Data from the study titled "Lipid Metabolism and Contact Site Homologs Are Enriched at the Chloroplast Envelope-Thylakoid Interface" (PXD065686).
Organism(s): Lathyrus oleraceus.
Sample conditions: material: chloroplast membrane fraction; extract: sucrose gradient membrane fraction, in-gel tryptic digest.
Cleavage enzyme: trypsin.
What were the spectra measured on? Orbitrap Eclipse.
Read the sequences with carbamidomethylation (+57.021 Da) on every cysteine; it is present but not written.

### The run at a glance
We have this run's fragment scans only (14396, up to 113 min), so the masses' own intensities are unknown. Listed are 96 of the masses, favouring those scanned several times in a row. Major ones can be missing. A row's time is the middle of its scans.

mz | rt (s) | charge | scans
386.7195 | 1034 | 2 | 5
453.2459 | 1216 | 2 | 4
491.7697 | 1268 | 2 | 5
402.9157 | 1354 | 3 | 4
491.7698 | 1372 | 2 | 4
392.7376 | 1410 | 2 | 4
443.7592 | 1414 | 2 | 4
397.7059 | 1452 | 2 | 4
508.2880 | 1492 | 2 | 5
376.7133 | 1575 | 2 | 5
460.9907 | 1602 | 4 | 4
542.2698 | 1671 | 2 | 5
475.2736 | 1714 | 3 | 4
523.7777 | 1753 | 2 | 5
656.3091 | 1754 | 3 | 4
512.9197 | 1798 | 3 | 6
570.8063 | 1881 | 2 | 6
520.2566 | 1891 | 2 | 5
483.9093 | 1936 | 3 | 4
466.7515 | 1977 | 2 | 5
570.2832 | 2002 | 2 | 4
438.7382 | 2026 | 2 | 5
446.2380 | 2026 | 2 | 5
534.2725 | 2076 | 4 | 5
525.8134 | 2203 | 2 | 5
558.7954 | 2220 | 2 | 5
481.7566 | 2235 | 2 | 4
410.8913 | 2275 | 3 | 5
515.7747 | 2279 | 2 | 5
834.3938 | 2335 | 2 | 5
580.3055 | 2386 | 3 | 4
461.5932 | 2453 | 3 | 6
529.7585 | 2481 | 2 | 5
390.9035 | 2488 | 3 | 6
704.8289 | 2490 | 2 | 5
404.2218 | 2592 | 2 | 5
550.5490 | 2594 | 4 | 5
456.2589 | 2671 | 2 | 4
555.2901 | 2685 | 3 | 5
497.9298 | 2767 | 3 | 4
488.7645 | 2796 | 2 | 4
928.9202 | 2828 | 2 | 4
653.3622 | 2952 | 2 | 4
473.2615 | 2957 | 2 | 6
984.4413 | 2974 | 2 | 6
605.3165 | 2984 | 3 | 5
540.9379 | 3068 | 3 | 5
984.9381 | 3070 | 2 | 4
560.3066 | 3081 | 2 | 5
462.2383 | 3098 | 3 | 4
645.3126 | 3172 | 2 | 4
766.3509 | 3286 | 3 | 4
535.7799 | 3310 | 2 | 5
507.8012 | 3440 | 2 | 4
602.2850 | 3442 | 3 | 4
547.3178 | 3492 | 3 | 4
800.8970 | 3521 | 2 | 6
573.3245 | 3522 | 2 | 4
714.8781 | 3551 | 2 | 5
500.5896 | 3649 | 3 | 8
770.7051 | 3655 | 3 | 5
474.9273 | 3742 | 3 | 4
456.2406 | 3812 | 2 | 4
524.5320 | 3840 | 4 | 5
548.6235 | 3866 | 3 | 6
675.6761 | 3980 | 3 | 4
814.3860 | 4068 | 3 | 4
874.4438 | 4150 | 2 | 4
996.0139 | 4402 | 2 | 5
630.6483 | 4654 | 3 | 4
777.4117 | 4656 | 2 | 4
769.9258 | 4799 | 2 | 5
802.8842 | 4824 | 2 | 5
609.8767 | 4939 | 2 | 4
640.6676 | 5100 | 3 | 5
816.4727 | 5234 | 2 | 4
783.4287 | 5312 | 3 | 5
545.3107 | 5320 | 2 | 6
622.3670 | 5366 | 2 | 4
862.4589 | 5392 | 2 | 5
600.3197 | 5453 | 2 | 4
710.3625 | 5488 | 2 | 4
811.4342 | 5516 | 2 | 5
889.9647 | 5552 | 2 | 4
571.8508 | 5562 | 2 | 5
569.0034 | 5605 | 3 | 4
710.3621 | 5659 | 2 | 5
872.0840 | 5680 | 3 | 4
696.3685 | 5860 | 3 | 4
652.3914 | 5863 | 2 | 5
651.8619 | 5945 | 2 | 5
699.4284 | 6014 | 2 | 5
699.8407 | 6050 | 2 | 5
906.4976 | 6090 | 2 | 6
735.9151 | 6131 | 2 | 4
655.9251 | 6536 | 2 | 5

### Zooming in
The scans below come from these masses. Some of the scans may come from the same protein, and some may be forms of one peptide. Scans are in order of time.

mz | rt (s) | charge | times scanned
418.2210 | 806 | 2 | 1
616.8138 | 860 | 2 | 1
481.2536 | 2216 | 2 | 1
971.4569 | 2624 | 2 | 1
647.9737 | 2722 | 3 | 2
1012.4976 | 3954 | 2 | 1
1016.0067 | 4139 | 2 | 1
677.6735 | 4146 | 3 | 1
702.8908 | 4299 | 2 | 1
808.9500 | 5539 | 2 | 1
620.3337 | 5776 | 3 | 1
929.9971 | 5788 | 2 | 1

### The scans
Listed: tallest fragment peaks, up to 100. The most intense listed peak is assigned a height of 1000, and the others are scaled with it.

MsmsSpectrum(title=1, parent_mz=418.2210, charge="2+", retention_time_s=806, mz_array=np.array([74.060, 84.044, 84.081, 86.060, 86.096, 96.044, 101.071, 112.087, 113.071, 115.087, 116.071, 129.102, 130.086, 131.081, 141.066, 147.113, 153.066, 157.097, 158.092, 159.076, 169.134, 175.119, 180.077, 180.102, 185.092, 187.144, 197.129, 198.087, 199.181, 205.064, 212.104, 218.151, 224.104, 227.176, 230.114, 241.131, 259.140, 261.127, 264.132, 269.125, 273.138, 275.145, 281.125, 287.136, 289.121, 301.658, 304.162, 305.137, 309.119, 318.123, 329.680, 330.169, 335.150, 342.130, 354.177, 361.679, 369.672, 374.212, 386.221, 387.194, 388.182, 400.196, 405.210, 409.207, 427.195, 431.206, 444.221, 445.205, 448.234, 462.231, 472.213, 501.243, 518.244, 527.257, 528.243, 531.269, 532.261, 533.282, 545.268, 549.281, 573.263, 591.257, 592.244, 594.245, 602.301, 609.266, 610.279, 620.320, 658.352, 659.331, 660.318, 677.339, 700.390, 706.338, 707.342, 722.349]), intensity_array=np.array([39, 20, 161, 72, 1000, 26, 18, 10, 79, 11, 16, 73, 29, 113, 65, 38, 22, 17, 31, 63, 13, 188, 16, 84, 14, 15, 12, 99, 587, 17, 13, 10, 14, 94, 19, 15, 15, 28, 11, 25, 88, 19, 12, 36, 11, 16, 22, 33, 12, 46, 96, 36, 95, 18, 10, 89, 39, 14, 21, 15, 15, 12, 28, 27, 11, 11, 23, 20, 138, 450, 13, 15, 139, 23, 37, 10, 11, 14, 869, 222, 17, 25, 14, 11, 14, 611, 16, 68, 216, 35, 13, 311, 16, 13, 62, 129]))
Call: IIM(+15.99)GTER - very high, 99%
Labelled peaks:
ion	m/z
imm. T	74.060
imm. E-H2O	84.044
imm. L/I	86.096
imm. R-NH3	112.087
y1-NH3	158.092
y1	175.119
a2	199.181
M(+15.99)G internal	205.064
b2	227.176
IM(+15.99) internal	261.127
y5-CH4SO²⁺	273.138
y2-NH3	287.136
y2	304.162
y5²⁺	305.137
y6-CH4SO²⁺	329.680
y6²⁺	361.679
b3	374.212
precursor-CH4SO²⁺	386.221
y3-NH3	388.182
y3	405.210
y4-H2O	444.221
y4-NH3	445.205
y4	462.231
y5-CH4SO	545.268
y5-H2O	591.257
y5-NH3	592.244
y5	609.266
y6-CH4SO	658.352
y6	722.349
Probably mixed in: GTGATLCR, charge 2, m/z 418.21; its peaks: b2 159.076, y2 335.150, y3 448.234, y4 549.281, y5 620.320, y6 677.339

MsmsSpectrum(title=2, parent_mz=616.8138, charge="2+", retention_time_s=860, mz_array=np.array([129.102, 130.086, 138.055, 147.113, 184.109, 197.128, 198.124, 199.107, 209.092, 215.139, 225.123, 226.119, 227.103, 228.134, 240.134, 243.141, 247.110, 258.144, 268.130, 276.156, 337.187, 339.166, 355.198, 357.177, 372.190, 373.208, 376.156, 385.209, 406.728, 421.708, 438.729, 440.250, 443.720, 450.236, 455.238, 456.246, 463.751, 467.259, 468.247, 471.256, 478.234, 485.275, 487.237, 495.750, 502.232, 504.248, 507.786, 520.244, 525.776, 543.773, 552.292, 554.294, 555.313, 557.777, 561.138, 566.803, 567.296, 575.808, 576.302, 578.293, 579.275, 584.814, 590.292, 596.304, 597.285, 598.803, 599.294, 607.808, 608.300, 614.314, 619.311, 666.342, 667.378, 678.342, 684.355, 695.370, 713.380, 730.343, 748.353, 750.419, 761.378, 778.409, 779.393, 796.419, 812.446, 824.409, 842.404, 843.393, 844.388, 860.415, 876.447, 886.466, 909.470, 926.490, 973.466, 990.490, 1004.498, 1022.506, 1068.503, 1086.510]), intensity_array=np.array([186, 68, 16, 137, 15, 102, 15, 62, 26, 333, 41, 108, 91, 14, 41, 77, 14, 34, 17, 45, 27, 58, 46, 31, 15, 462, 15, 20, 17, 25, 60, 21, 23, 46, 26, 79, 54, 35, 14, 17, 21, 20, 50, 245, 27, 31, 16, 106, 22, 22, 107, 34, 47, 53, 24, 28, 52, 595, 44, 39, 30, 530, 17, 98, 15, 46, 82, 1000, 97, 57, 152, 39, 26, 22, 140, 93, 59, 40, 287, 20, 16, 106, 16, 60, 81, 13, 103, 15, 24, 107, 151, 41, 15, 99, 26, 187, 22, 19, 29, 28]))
Call: ELNKEVM(+15.99)PEK - very high, 99%
Labelled peaks:
ion	m/z
y1-H2O	129.102
y1-NH3	130.086
y1	147.113
PE-CO internal	199.107
PE-H2O internal	209.092
a2	215.139
b2-H2O	225.123
PE internal	227.103
LN internal	228.134
VM(+15.99) internal	247.110
y2-H2O	258.144
y2	276.156
b3-H2O	339.166
y3-H2O	355.198
b3	357.177
NKE internal	372.190
y3	373.208
EVM(+15.99) internal	376.156
y7-CH4SO²⁺	406.728
b7-H2O²⁺	421.708
y7²⁺	438.729
y4-CH4SO	456.246
y8-CH4SO²⁺	463.751
b4-H2O	467.259
b4-NH3	468.247
NKEV internal	471.256
b4	485.275
y8-NH3²⁺	487.237
y8²⁺	495.750
y4-H2O	502.232
KEVM(+15.99) internal	504.248
y4	520.244
y9-NH3²⁺	543.773
y9²⁺	552.292
y5-CH4SO	555.313
precursor-CH4SO²⁺	584.814
b5-H2O	596.304
b5-NH3	597.285
precursor-H2O²⁺	607.808
precursor-NH3²⁺	608.300
b5	614.314
y5	619.311
y6-CH4SO	684.355
b6-H2O	695.370
b6	713.380
y6-H2O	730.343
y6	748.353
b7-CH4SO	796.419
y7-CH4SO	812.446
b7-H2O	842.404
b7-NH3	843.393
b7	860.415
y7	876.447
y8-CH4SO	926.490
y8-NH3	973.466
y8	990.490
b9-H2O	1068.503
b9	1086.510

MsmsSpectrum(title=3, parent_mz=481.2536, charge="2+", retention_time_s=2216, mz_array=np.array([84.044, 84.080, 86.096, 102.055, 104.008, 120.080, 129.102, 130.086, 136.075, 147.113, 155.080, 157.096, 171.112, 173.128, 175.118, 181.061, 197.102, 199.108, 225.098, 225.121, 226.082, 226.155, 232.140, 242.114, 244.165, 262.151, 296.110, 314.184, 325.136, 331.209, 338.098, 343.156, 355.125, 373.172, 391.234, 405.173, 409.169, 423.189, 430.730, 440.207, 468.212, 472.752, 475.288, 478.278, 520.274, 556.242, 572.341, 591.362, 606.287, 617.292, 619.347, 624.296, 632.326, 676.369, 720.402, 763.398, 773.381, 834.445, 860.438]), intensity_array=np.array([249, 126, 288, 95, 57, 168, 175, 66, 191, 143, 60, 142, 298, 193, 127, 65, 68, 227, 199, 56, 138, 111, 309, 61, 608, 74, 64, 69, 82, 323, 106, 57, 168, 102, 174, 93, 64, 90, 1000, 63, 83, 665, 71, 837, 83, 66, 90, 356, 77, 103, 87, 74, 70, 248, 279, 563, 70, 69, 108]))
Call: TPSGVEFPK - very high, 99%
Labelled peaks:
ion	m/z
imm. E-H2O	84.044
imm. K-NH3	84.080
imm. E	102.055
imm. F	120.080
y1-H2O	129.102
y1-NH3	130.086
y1	147.113
a2	171.112
b2	199.108
y2-H2O	226.155
PSG internal	242.114
y2	244.165
b4	343.156
SGVE internal	373.172
y3	391.234
y8²⁺	430.730
y4	520.274
PSGVEF internal	617.292
y5	619.347
y6	676.369
y7	763.398
y8	860.438
Probably mixed in: QNELFVGR, charge 2, m/z 481.76; its peaks: y1 175.118, y2 232.140, y3 331.209, y4 478.278, y5 591.362, y6 720.402, y7 834.445

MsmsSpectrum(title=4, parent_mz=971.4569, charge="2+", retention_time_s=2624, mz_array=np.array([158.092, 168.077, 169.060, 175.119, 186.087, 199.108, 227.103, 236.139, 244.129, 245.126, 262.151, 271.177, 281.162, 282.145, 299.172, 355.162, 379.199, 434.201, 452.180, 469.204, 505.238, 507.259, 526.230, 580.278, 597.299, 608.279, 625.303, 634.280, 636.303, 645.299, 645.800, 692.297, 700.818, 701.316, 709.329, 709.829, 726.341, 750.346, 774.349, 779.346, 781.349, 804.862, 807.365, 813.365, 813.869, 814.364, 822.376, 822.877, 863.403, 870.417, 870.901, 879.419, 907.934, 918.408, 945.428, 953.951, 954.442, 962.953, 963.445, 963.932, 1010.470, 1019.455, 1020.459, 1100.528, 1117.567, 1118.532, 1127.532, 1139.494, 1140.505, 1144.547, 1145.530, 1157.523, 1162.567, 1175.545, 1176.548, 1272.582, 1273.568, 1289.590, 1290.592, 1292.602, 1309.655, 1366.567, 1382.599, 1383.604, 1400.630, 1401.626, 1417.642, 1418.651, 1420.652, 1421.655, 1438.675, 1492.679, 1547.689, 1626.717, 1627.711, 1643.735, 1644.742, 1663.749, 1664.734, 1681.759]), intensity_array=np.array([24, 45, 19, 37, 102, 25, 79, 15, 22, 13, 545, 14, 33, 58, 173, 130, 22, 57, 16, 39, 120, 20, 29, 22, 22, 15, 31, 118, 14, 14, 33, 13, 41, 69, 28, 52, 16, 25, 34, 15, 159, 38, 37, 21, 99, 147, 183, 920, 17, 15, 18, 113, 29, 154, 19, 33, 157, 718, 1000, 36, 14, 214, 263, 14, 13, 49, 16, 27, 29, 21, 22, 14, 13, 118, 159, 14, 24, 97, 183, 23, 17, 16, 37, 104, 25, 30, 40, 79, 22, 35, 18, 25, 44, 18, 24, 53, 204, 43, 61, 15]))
Call: QGLPEQNGVTHFEAGDSR - very high, 99%
Labelled peaks:
ion	m/z
a2	158.092
b2-H2O	168.077
b2-NH3	169.060
y1	175.119
b2	186.087
PE-CO internal	199.108
PE internal	227.103
y2-NH3	245.126
y2	262.151
a3	271.177
b3-H2O	281.162
b3-NH3	282.145
b3	299.172
PEQ internal	355.162
b4-NH3	379.199
y4	434.201
PEQN internal	469.204
y5	505.238
b5-H2O	507.259
PEQNG internal	526.230
y6	634.280
b6-NH3	636.303
y12²⁺	645.299
y13-NH3²⁺	700.818
y13-NH3²⁺ isotope	701.316
y13²⁺	709.329
b7-NH3	750.346
y7	781.349
b8-NH3	807.365
y15-H2O²⁺	813.365
y15-NH3²⁺	813.869
y15-NH3²⁺ isotope	814.364
y15²⁺	822.376
y8	918.408
precursor-NH3²⁺	962.953
y9	1019.455
y9 isotope	1020.459
y10	1118.532
b11-NH3	1144.547
y11	1175.545
y11 isotope	1176.548
y12	1289.590
y13-NH3	1400.630
y13-NH3 isotope	1401.626
y13	1417.642
b13-NH3	1420.652
b13-NH3 isotope	1421.655
y15-NH3	1626.717
y15-NH3 isotope	1627.711
y15	1643.735
b16-NH3	1663.749

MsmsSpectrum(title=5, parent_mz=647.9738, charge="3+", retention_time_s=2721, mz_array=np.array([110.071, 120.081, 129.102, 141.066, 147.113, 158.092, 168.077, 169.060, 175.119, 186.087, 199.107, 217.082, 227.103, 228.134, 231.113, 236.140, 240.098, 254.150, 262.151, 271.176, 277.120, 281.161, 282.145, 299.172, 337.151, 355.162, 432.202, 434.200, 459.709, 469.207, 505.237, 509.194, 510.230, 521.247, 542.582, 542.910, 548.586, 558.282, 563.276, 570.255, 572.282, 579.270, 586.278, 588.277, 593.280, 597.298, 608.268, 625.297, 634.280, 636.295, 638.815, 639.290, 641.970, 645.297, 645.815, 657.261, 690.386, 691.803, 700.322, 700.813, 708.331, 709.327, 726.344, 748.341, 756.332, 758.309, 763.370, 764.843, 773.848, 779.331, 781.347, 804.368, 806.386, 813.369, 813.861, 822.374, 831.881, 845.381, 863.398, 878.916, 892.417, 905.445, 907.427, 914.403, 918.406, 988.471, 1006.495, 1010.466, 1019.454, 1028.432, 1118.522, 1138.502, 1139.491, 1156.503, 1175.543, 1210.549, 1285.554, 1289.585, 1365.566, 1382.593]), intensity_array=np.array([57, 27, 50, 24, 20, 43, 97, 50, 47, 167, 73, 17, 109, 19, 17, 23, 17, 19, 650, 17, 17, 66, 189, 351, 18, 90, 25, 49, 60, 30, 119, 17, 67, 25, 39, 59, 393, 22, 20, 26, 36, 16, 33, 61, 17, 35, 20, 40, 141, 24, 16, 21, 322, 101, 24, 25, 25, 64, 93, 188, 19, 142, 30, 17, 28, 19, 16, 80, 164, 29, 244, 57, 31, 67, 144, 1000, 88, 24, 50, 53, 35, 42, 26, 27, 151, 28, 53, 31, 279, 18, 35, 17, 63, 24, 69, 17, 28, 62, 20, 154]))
Same neutral mass as scan 4, in a different charge state, but 2 min later. Shared peaks include that scan's y8, y9, y10, y11, y12, y12²⁺, y13²⁺ and y15²⁺.
Call: QGLPEQNGVTHFEAGDSR - very high, 99%
Labelled peaks:
ion	m/z
imm. H	110.071
imm. F	120.081
a2	158.092
b2-H2O	168.077
b2-NH3	169.060
y1	175.119
b2	186.087
PE-CO internal	199.107
PE internal	227.103
y2	262.151
a3	271.176
FE internal	277.120
b3-H2O	281.161
b3-NH3	282.145
b3	299.172
PEQ-H2O internal	337.151
PEQ internal	355.162
y4	434.200
y8²⁺	459.709
PEQN internal	469.207
y5	505.237
y9²⁺	510.230
y15³⁺	548.586
b11-H2O²⁺	572.282
y11-H2O²⁺	579.270
y16³⁺	586.278
y11²⁺	588.277
PEQNGV internal	625.297
y6	634.280
b6-NH3	636.295
precursor-H2O³⁺	641.970
y12²⁺	645.297
b12-H2O²⁺	645.815
y13-H2O²⁺	700.322
y13-NH3²⁺	700.813
y13²⁺	709.327
y14-H2O²⁺	764.843
y14²⁺	773.848
y7	781.347
b8-H2O	806.386
y15-H2O²⁺	813.369
y15-NH3²⁺	813.861
y15²⁺	822.374
b16-H2O²⁺	831.881
y16²⁺	878.916
b9-H2O	905.445
y17²⁺	907.427
y8	918.406
b10-H2O	1006.495
y9	1019.454
y10	1118.522
y11	1175.543
y12	1289.585

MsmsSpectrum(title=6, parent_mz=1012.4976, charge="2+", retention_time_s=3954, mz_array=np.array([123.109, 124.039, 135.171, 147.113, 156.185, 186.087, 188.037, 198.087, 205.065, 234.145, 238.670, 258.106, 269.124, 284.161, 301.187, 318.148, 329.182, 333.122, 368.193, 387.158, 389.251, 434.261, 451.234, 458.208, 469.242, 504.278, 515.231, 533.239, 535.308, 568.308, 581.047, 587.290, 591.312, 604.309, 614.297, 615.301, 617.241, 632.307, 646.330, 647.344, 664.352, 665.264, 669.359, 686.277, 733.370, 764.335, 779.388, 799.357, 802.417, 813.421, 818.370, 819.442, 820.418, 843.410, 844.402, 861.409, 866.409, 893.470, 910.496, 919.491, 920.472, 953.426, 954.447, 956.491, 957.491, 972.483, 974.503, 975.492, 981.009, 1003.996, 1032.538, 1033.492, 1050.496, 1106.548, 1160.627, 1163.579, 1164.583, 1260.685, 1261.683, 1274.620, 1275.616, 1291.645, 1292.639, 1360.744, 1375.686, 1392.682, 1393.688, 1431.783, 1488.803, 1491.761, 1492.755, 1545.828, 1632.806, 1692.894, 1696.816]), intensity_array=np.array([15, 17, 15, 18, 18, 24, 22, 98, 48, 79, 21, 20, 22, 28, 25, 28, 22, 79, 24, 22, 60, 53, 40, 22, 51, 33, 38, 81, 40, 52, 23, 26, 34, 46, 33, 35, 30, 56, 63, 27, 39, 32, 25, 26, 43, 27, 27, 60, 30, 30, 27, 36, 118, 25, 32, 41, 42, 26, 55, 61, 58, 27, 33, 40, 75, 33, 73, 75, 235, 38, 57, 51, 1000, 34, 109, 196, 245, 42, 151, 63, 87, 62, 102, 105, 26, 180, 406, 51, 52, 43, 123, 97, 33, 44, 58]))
Call: GSALGM(+15.99)VTQLPSSDETSISK - very high, 99%
Labelled peaks:
ion	m/z
y1	147.113
b3-H2O	198.087
GM(+15.99) internal	205.065
y2	234.145
a4	301.187
LGM(+15.99) internal	318.148
b4	329.182
b5-H2O	368.193
y4	434.261
b6-CH4SO	469.242
b6-H2O	515.231
b6	533.239
y5	535.308
b7-CH4SO	568.308
a7	604.309
b7-H2O	614.297
PSSDET internal	617.241
b7	632.307
y6	664.352
b8-CH4SO	669.359
b9-H2O	843.410
b9	861.409
y8	866.409
b10-CH4SO	910.496
b10-H2O	956.491
b10	974.503
y10	1050.496
y11	1163.579
y11 isotope	1164.583
y12-NH3	1274.620
y12-NH3 isotope	1275.616
y12	1291.645
y13	1392.682
y14	1491.761

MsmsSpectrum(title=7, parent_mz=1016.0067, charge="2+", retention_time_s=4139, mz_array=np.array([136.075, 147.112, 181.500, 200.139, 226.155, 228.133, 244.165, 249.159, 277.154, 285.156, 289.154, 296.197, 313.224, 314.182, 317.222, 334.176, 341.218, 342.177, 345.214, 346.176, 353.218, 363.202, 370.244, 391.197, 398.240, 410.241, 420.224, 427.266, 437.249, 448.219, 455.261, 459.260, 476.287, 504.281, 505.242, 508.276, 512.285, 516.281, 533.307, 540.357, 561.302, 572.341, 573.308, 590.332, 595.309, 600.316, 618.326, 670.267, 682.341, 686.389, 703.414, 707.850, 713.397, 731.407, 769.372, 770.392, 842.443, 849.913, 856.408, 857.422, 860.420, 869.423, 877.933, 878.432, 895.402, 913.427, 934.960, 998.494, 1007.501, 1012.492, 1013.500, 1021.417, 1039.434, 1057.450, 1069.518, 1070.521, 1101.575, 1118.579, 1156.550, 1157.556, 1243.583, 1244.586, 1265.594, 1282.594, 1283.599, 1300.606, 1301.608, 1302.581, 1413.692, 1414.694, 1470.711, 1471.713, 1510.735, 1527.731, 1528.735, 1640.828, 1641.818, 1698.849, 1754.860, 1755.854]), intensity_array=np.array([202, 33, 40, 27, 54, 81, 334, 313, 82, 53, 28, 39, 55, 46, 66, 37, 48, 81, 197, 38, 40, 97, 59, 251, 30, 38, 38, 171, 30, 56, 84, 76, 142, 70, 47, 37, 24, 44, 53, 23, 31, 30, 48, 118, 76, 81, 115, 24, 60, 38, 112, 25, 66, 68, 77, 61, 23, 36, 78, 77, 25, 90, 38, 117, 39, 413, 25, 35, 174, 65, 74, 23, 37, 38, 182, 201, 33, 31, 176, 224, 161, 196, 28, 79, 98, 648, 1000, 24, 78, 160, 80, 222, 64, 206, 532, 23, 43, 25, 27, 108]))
Call: YIGGLGGIGSSGVGSSSSYTPK - very high, 99%
Labelled peaks:
ion	m/z
imm. Y	136.075
y1	147.112
y2-H2O	226.155
IGG internal	228.133
y2	244.165
a2	249.159
b2	277.154
GGLG internal	285.156
b3	334.176
IGGL internal	341.218
y3	345.214
a4	363.202
b4	391.197
a5	476.287
b5	504.281
y4	508.276
a6	533.307
b6	561.302
a7	590.332
y5	595.309
b7-H2O	600.316
b7	618.326
y6	682.341
a8	703.414
b8-H2O	713.397
b8	731.407
y7	769.372
y8	856.408
y20-NH3²⁺	869.423
y20²⁺	877.933
y9	913.427
precursor-NH3²⁺	1007.501
y10	1012.492
y10 isotope	1013.500
y11	1069.518
y11 isotope	1070.521
b13	1118.579
y12	1156.550
y12 isotope	1157.556
y13	1243.583
y13 isotope	1244.586
y14-H2O	1282.594
y14-H2O isotope	1283.599
y14	1300.606
y14 isotope	1301.608
y15	1413.692
y16	1470.711
y17	1527.731
y18	1640.828
y18 isotope	1641.818
y20	1754.860

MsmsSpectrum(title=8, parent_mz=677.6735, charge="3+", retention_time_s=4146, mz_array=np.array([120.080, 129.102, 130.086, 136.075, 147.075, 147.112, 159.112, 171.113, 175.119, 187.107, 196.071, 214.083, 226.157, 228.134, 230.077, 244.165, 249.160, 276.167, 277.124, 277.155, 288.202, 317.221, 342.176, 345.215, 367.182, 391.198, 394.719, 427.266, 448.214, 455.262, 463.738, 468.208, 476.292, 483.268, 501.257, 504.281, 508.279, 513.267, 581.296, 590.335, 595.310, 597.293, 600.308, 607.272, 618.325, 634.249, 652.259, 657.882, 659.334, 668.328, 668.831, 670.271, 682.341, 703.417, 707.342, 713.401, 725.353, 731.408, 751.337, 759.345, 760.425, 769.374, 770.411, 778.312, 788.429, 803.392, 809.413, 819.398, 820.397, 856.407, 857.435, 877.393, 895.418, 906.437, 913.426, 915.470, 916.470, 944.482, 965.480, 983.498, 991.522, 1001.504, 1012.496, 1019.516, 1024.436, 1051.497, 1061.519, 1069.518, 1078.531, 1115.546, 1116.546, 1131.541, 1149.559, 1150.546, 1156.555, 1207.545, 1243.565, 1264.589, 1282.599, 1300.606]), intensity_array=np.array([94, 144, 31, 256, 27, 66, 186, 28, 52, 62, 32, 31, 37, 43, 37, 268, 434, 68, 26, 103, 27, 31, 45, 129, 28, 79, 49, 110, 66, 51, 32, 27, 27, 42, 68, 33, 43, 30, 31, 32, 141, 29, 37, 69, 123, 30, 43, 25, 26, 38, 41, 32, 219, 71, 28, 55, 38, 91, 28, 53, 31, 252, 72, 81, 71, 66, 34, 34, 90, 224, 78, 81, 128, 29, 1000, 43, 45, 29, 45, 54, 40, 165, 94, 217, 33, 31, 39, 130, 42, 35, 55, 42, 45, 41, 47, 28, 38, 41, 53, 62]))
The same neutral mass as scan 7, in a different charge state and at about the same time. Recurring here: scan 7's y7, y8, y9, y10, y11, y12, y13 and y14.
Call: YIGGLGGIGSSGVGSSSSYTPK - very high, 99%
Labelled peaks:
ion	m/z
y1-H2O	129.102
y1-NH3	130.086
imm. Y	136.075
y1	147.112
IG internal	171.113
y2-H2O	226.157
IGG internal	228.134
y2	244.165
a2	249.160
b2	277.155
y3	345.215
b4	391.198
y9-H2O²⁺	448.214
b5	504.281
y4	508.279
y5	595.310
b7-H2O	600.308
b7	618.325
y6	682.341
a8	703.417
y15²⁺	707.342
b8-H2O	713.401
b8	731.408
y7	769.374
b9-H2O	770.411
b9	788.429
y8	856.407
y9-H2O	895.418
y9	913.426
b11-H2O	944.482
a12	991.522
b12-H2O	1001.504
y10	1012.496
b12	1019.516
y11-H2O	1051.497
y11	1069.518
y12	1156.555
y13	1243.565
y14-H2O	1282.599
y14	1300.606

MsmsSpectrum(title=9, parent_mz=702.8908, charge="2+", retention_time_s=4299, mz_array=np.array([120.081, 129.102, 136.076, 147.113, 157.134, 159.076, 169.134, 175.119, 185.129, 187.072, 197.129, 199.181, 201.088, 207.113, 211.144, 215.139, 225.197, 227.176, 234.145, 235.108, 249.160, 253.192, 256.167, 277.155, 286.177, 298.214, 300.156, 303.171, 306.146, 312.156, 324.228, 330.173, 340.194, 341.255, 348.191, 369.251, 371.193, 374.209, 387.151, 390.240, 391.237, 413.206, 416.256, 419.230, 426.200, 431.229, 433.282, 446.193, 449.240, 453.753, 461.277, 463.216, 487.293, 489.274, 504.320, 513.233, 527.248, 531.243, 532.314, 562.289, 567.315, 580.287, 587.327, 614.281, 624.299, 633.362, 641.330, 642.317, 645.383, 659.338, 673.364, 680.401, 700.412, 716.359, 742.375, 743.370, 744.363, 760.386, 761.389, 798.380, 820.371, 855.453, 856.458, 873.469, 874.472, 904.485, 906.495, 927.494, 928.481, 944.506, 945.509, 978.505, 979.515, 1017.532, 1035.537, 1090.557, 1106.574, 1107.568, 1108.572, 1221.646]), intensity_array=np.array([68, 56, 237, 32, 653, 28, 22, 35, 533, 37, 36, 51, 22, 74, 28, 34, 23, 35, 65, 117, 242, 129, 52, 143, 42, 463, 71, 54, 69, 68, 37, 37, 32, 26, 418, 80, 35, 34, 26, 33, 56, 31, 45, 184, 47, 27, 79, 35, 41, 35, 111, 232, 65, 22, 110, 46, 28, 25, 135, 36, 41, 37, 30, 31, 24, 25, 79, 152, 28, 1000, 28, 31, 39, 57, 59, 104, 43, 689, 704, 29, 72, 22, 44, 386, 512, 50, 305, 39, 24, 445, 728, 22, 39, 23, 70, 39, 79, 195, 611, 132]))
Call: ALLYAITPVDNSK - very high, 99%
Labelled peaks:
ion	m/z
y1-H2O	129.102
imm. Y	136.076
y1	147.113
a2	157.134
PV-CO internal	169.134
b2	185.129
PV internal	197.129
LL-CO internal	199.181
YA-CO internal	207.113
IT internal	215.139
LL internal	227.176
y2	234.145
YA internal	235.108
LY-CO internal	249.160
LY internal	277.155
AIT internal	286.177
b3	298.214
PVD internal	312.156
y6²⁺	330.173
y3	348.191
LLY internal	390.240
TPVD internal	413.206
PVDN internal	426.200
a4	433.282
y4-NH3	446.193
YAIT internal	449.240
b4	461.277
y4	463.216
a5	504.320
PVDNS internal	513.233
b5	532.314
y5	562.289
y6-H2O	641.330
y6-NH3	642.317
y6	659.338
y7-H2O	742.375
y7	760.386
y8-H2O	855.453
y8	873.469
y9	944.506
y10	1107.568

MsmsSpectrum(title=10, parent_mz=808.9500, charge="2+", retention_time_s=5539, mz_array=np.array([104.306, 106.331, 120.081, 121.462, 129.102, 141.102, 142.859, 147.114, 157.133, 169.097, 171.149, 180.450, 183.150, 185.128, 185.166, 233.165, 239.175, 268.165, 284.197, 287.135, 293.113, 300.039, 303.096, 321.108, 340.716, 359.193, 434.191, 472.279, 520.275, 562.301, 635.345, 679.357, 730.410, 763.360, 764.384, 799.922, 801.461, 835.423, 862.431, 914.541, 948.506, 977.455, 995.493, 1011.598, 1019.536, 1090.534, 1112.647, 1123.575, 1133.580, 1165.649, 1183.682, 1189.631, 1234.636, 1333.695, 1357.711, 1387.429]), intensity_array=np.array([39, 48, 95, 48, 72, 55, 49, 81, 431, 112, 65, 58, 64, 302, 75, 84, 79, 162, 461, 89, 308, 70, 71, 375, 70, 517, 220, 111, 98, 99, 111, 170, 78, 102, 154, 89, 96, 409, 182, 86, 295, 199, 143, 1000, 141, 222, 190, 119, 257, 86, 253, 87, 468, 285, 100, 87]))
Call: ALVVTNAIAEYLPDK - very high, 99%
Labelled peaks:
ion	m/z
y1-H2O	129.102
y1	147.114
a2	157.133
b2	185.128
b3	284.197
TNA internal	287.135
EY internal	293.113
y3	359.193
y4	472.279
y5	635.345
y6	764.384
y7	835.423
y8	948.506
y9	1019.536
y10	1133.580
y11	1234.636
y12	1333.695
Probably mixed in: IFPAVLDVENPEFK, charge 2, m/z 809.43; its peaks: y4 520.275, y6 763.360, y7 862.431, y8 977.455, y12 1357.711

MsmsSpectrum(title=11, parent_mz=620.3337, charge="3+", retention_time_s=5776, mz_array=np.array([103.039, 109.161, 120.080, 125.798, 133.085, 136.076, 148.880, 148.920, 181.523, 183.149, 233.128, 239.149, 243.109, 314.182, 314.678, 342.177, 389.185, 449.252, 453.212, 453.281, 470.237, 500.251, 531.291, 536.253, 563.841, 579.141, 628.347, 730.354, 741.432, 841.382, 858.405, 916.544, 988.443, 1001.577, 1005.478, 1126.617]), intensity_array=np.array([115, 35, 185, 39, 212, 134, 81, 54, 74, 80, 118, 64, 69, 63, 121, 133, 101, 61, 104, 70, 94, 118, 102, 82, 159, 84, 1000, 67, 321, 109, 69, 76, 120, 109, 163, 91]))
Call: AGNVQPYQFILPPTWK - very high, 99%
Labelled peaks:
ion	m/z
imm. F	120.080
imm. Y	136.076
b3	243.109
a4	314.182
y5²⁺	314.678
b4	342.177
QPY internal	389.185
b5-NH3	453.212
b5	470.237
y4	531.291
PYQF internal	536.253
y5	628.347
b7	730.354
y6	741.432
b8-NH3	841.382
b8	858.405
b9-NH3	988.443
y8	1001.577
b9	1005.478

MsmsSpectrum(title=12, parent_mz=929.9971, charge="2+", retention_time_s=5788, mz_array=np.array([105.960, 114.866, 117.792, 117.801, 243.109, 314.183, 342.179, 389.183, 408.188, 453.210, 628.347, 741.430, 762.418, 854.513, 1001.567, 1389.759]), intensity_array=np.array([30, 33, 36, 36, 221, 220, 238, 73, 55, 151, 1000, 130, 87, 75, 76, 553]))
The same neutral mass as scan 11, in a different charge state and at about the same time. Shared peaks include that scan's b3, b4, y5 and y6.
Call: AGNVQPYQFILPPTWK - high, 90%
Labelled peaks:
ion	m/z
b3	243.109
a4	314.183
b4	342.179
QPY internal	389.183
b5-NH3	453.210
y5	628.347
y6	741.430
PYQFIL internal	762.418
y7	854.513
y11	1389.759

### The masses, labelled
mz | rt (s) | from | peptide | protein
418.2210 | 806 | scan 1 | IIM(+15.99)GTER | ftsh11
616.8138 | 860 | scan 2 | ELNKEVM(+15.99)PEK | ftsh11
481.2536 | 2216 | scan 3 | TPSGVEFPK | Uncharacterized protein (A0A9D5B4C4)
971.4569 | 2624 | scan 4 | QGLPEQNGVTHFEAGDSR | Photosystem I reaction center subunit V, chloroplastic (A0A9D4WYF2)
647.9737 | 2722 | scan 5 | QGLPEQNGVTHFEAGDSR | Photosystem I reaction center subunit V, chloroplastic (A0A9D4WYF2)
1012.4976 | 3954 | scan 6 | GSALGM(+15.99)VTQLPSSDETSISK | ftsh11
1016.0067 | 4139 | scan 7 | YIGGLGGIGSSGVGSSSSYTPK | ftsh11
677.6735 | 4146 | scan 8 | YIGGLGGIGSSGVGSSSSYTPK | ftsh11
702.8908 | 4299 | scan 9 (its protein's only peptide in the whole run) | ALLYAITPVDNSK | Transmembrane protein (A0A9D4W0B2) (rests on one peptide)
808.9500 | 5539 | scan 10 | ALVVTNAIAEYLPDK | ftsh11
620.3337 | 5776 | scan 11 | AGNVQPYQFILPPTWK | PsbP domain-containing protein 6 (A0A9D4XYQ7)
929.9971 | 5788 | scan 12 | AGNVQPYQFILPPTWK | PsbP domain-containing protein 6 (A0A9D4XYQ7)

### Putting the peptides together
- Scans 1, 2, 6, 7, 8 and 10: 5 peptides of Ftsh-like protease (ftsh11, Q6A167). These scans cover residues 208-222, 303-334, 576-582 and 624-643 of its 786 residues.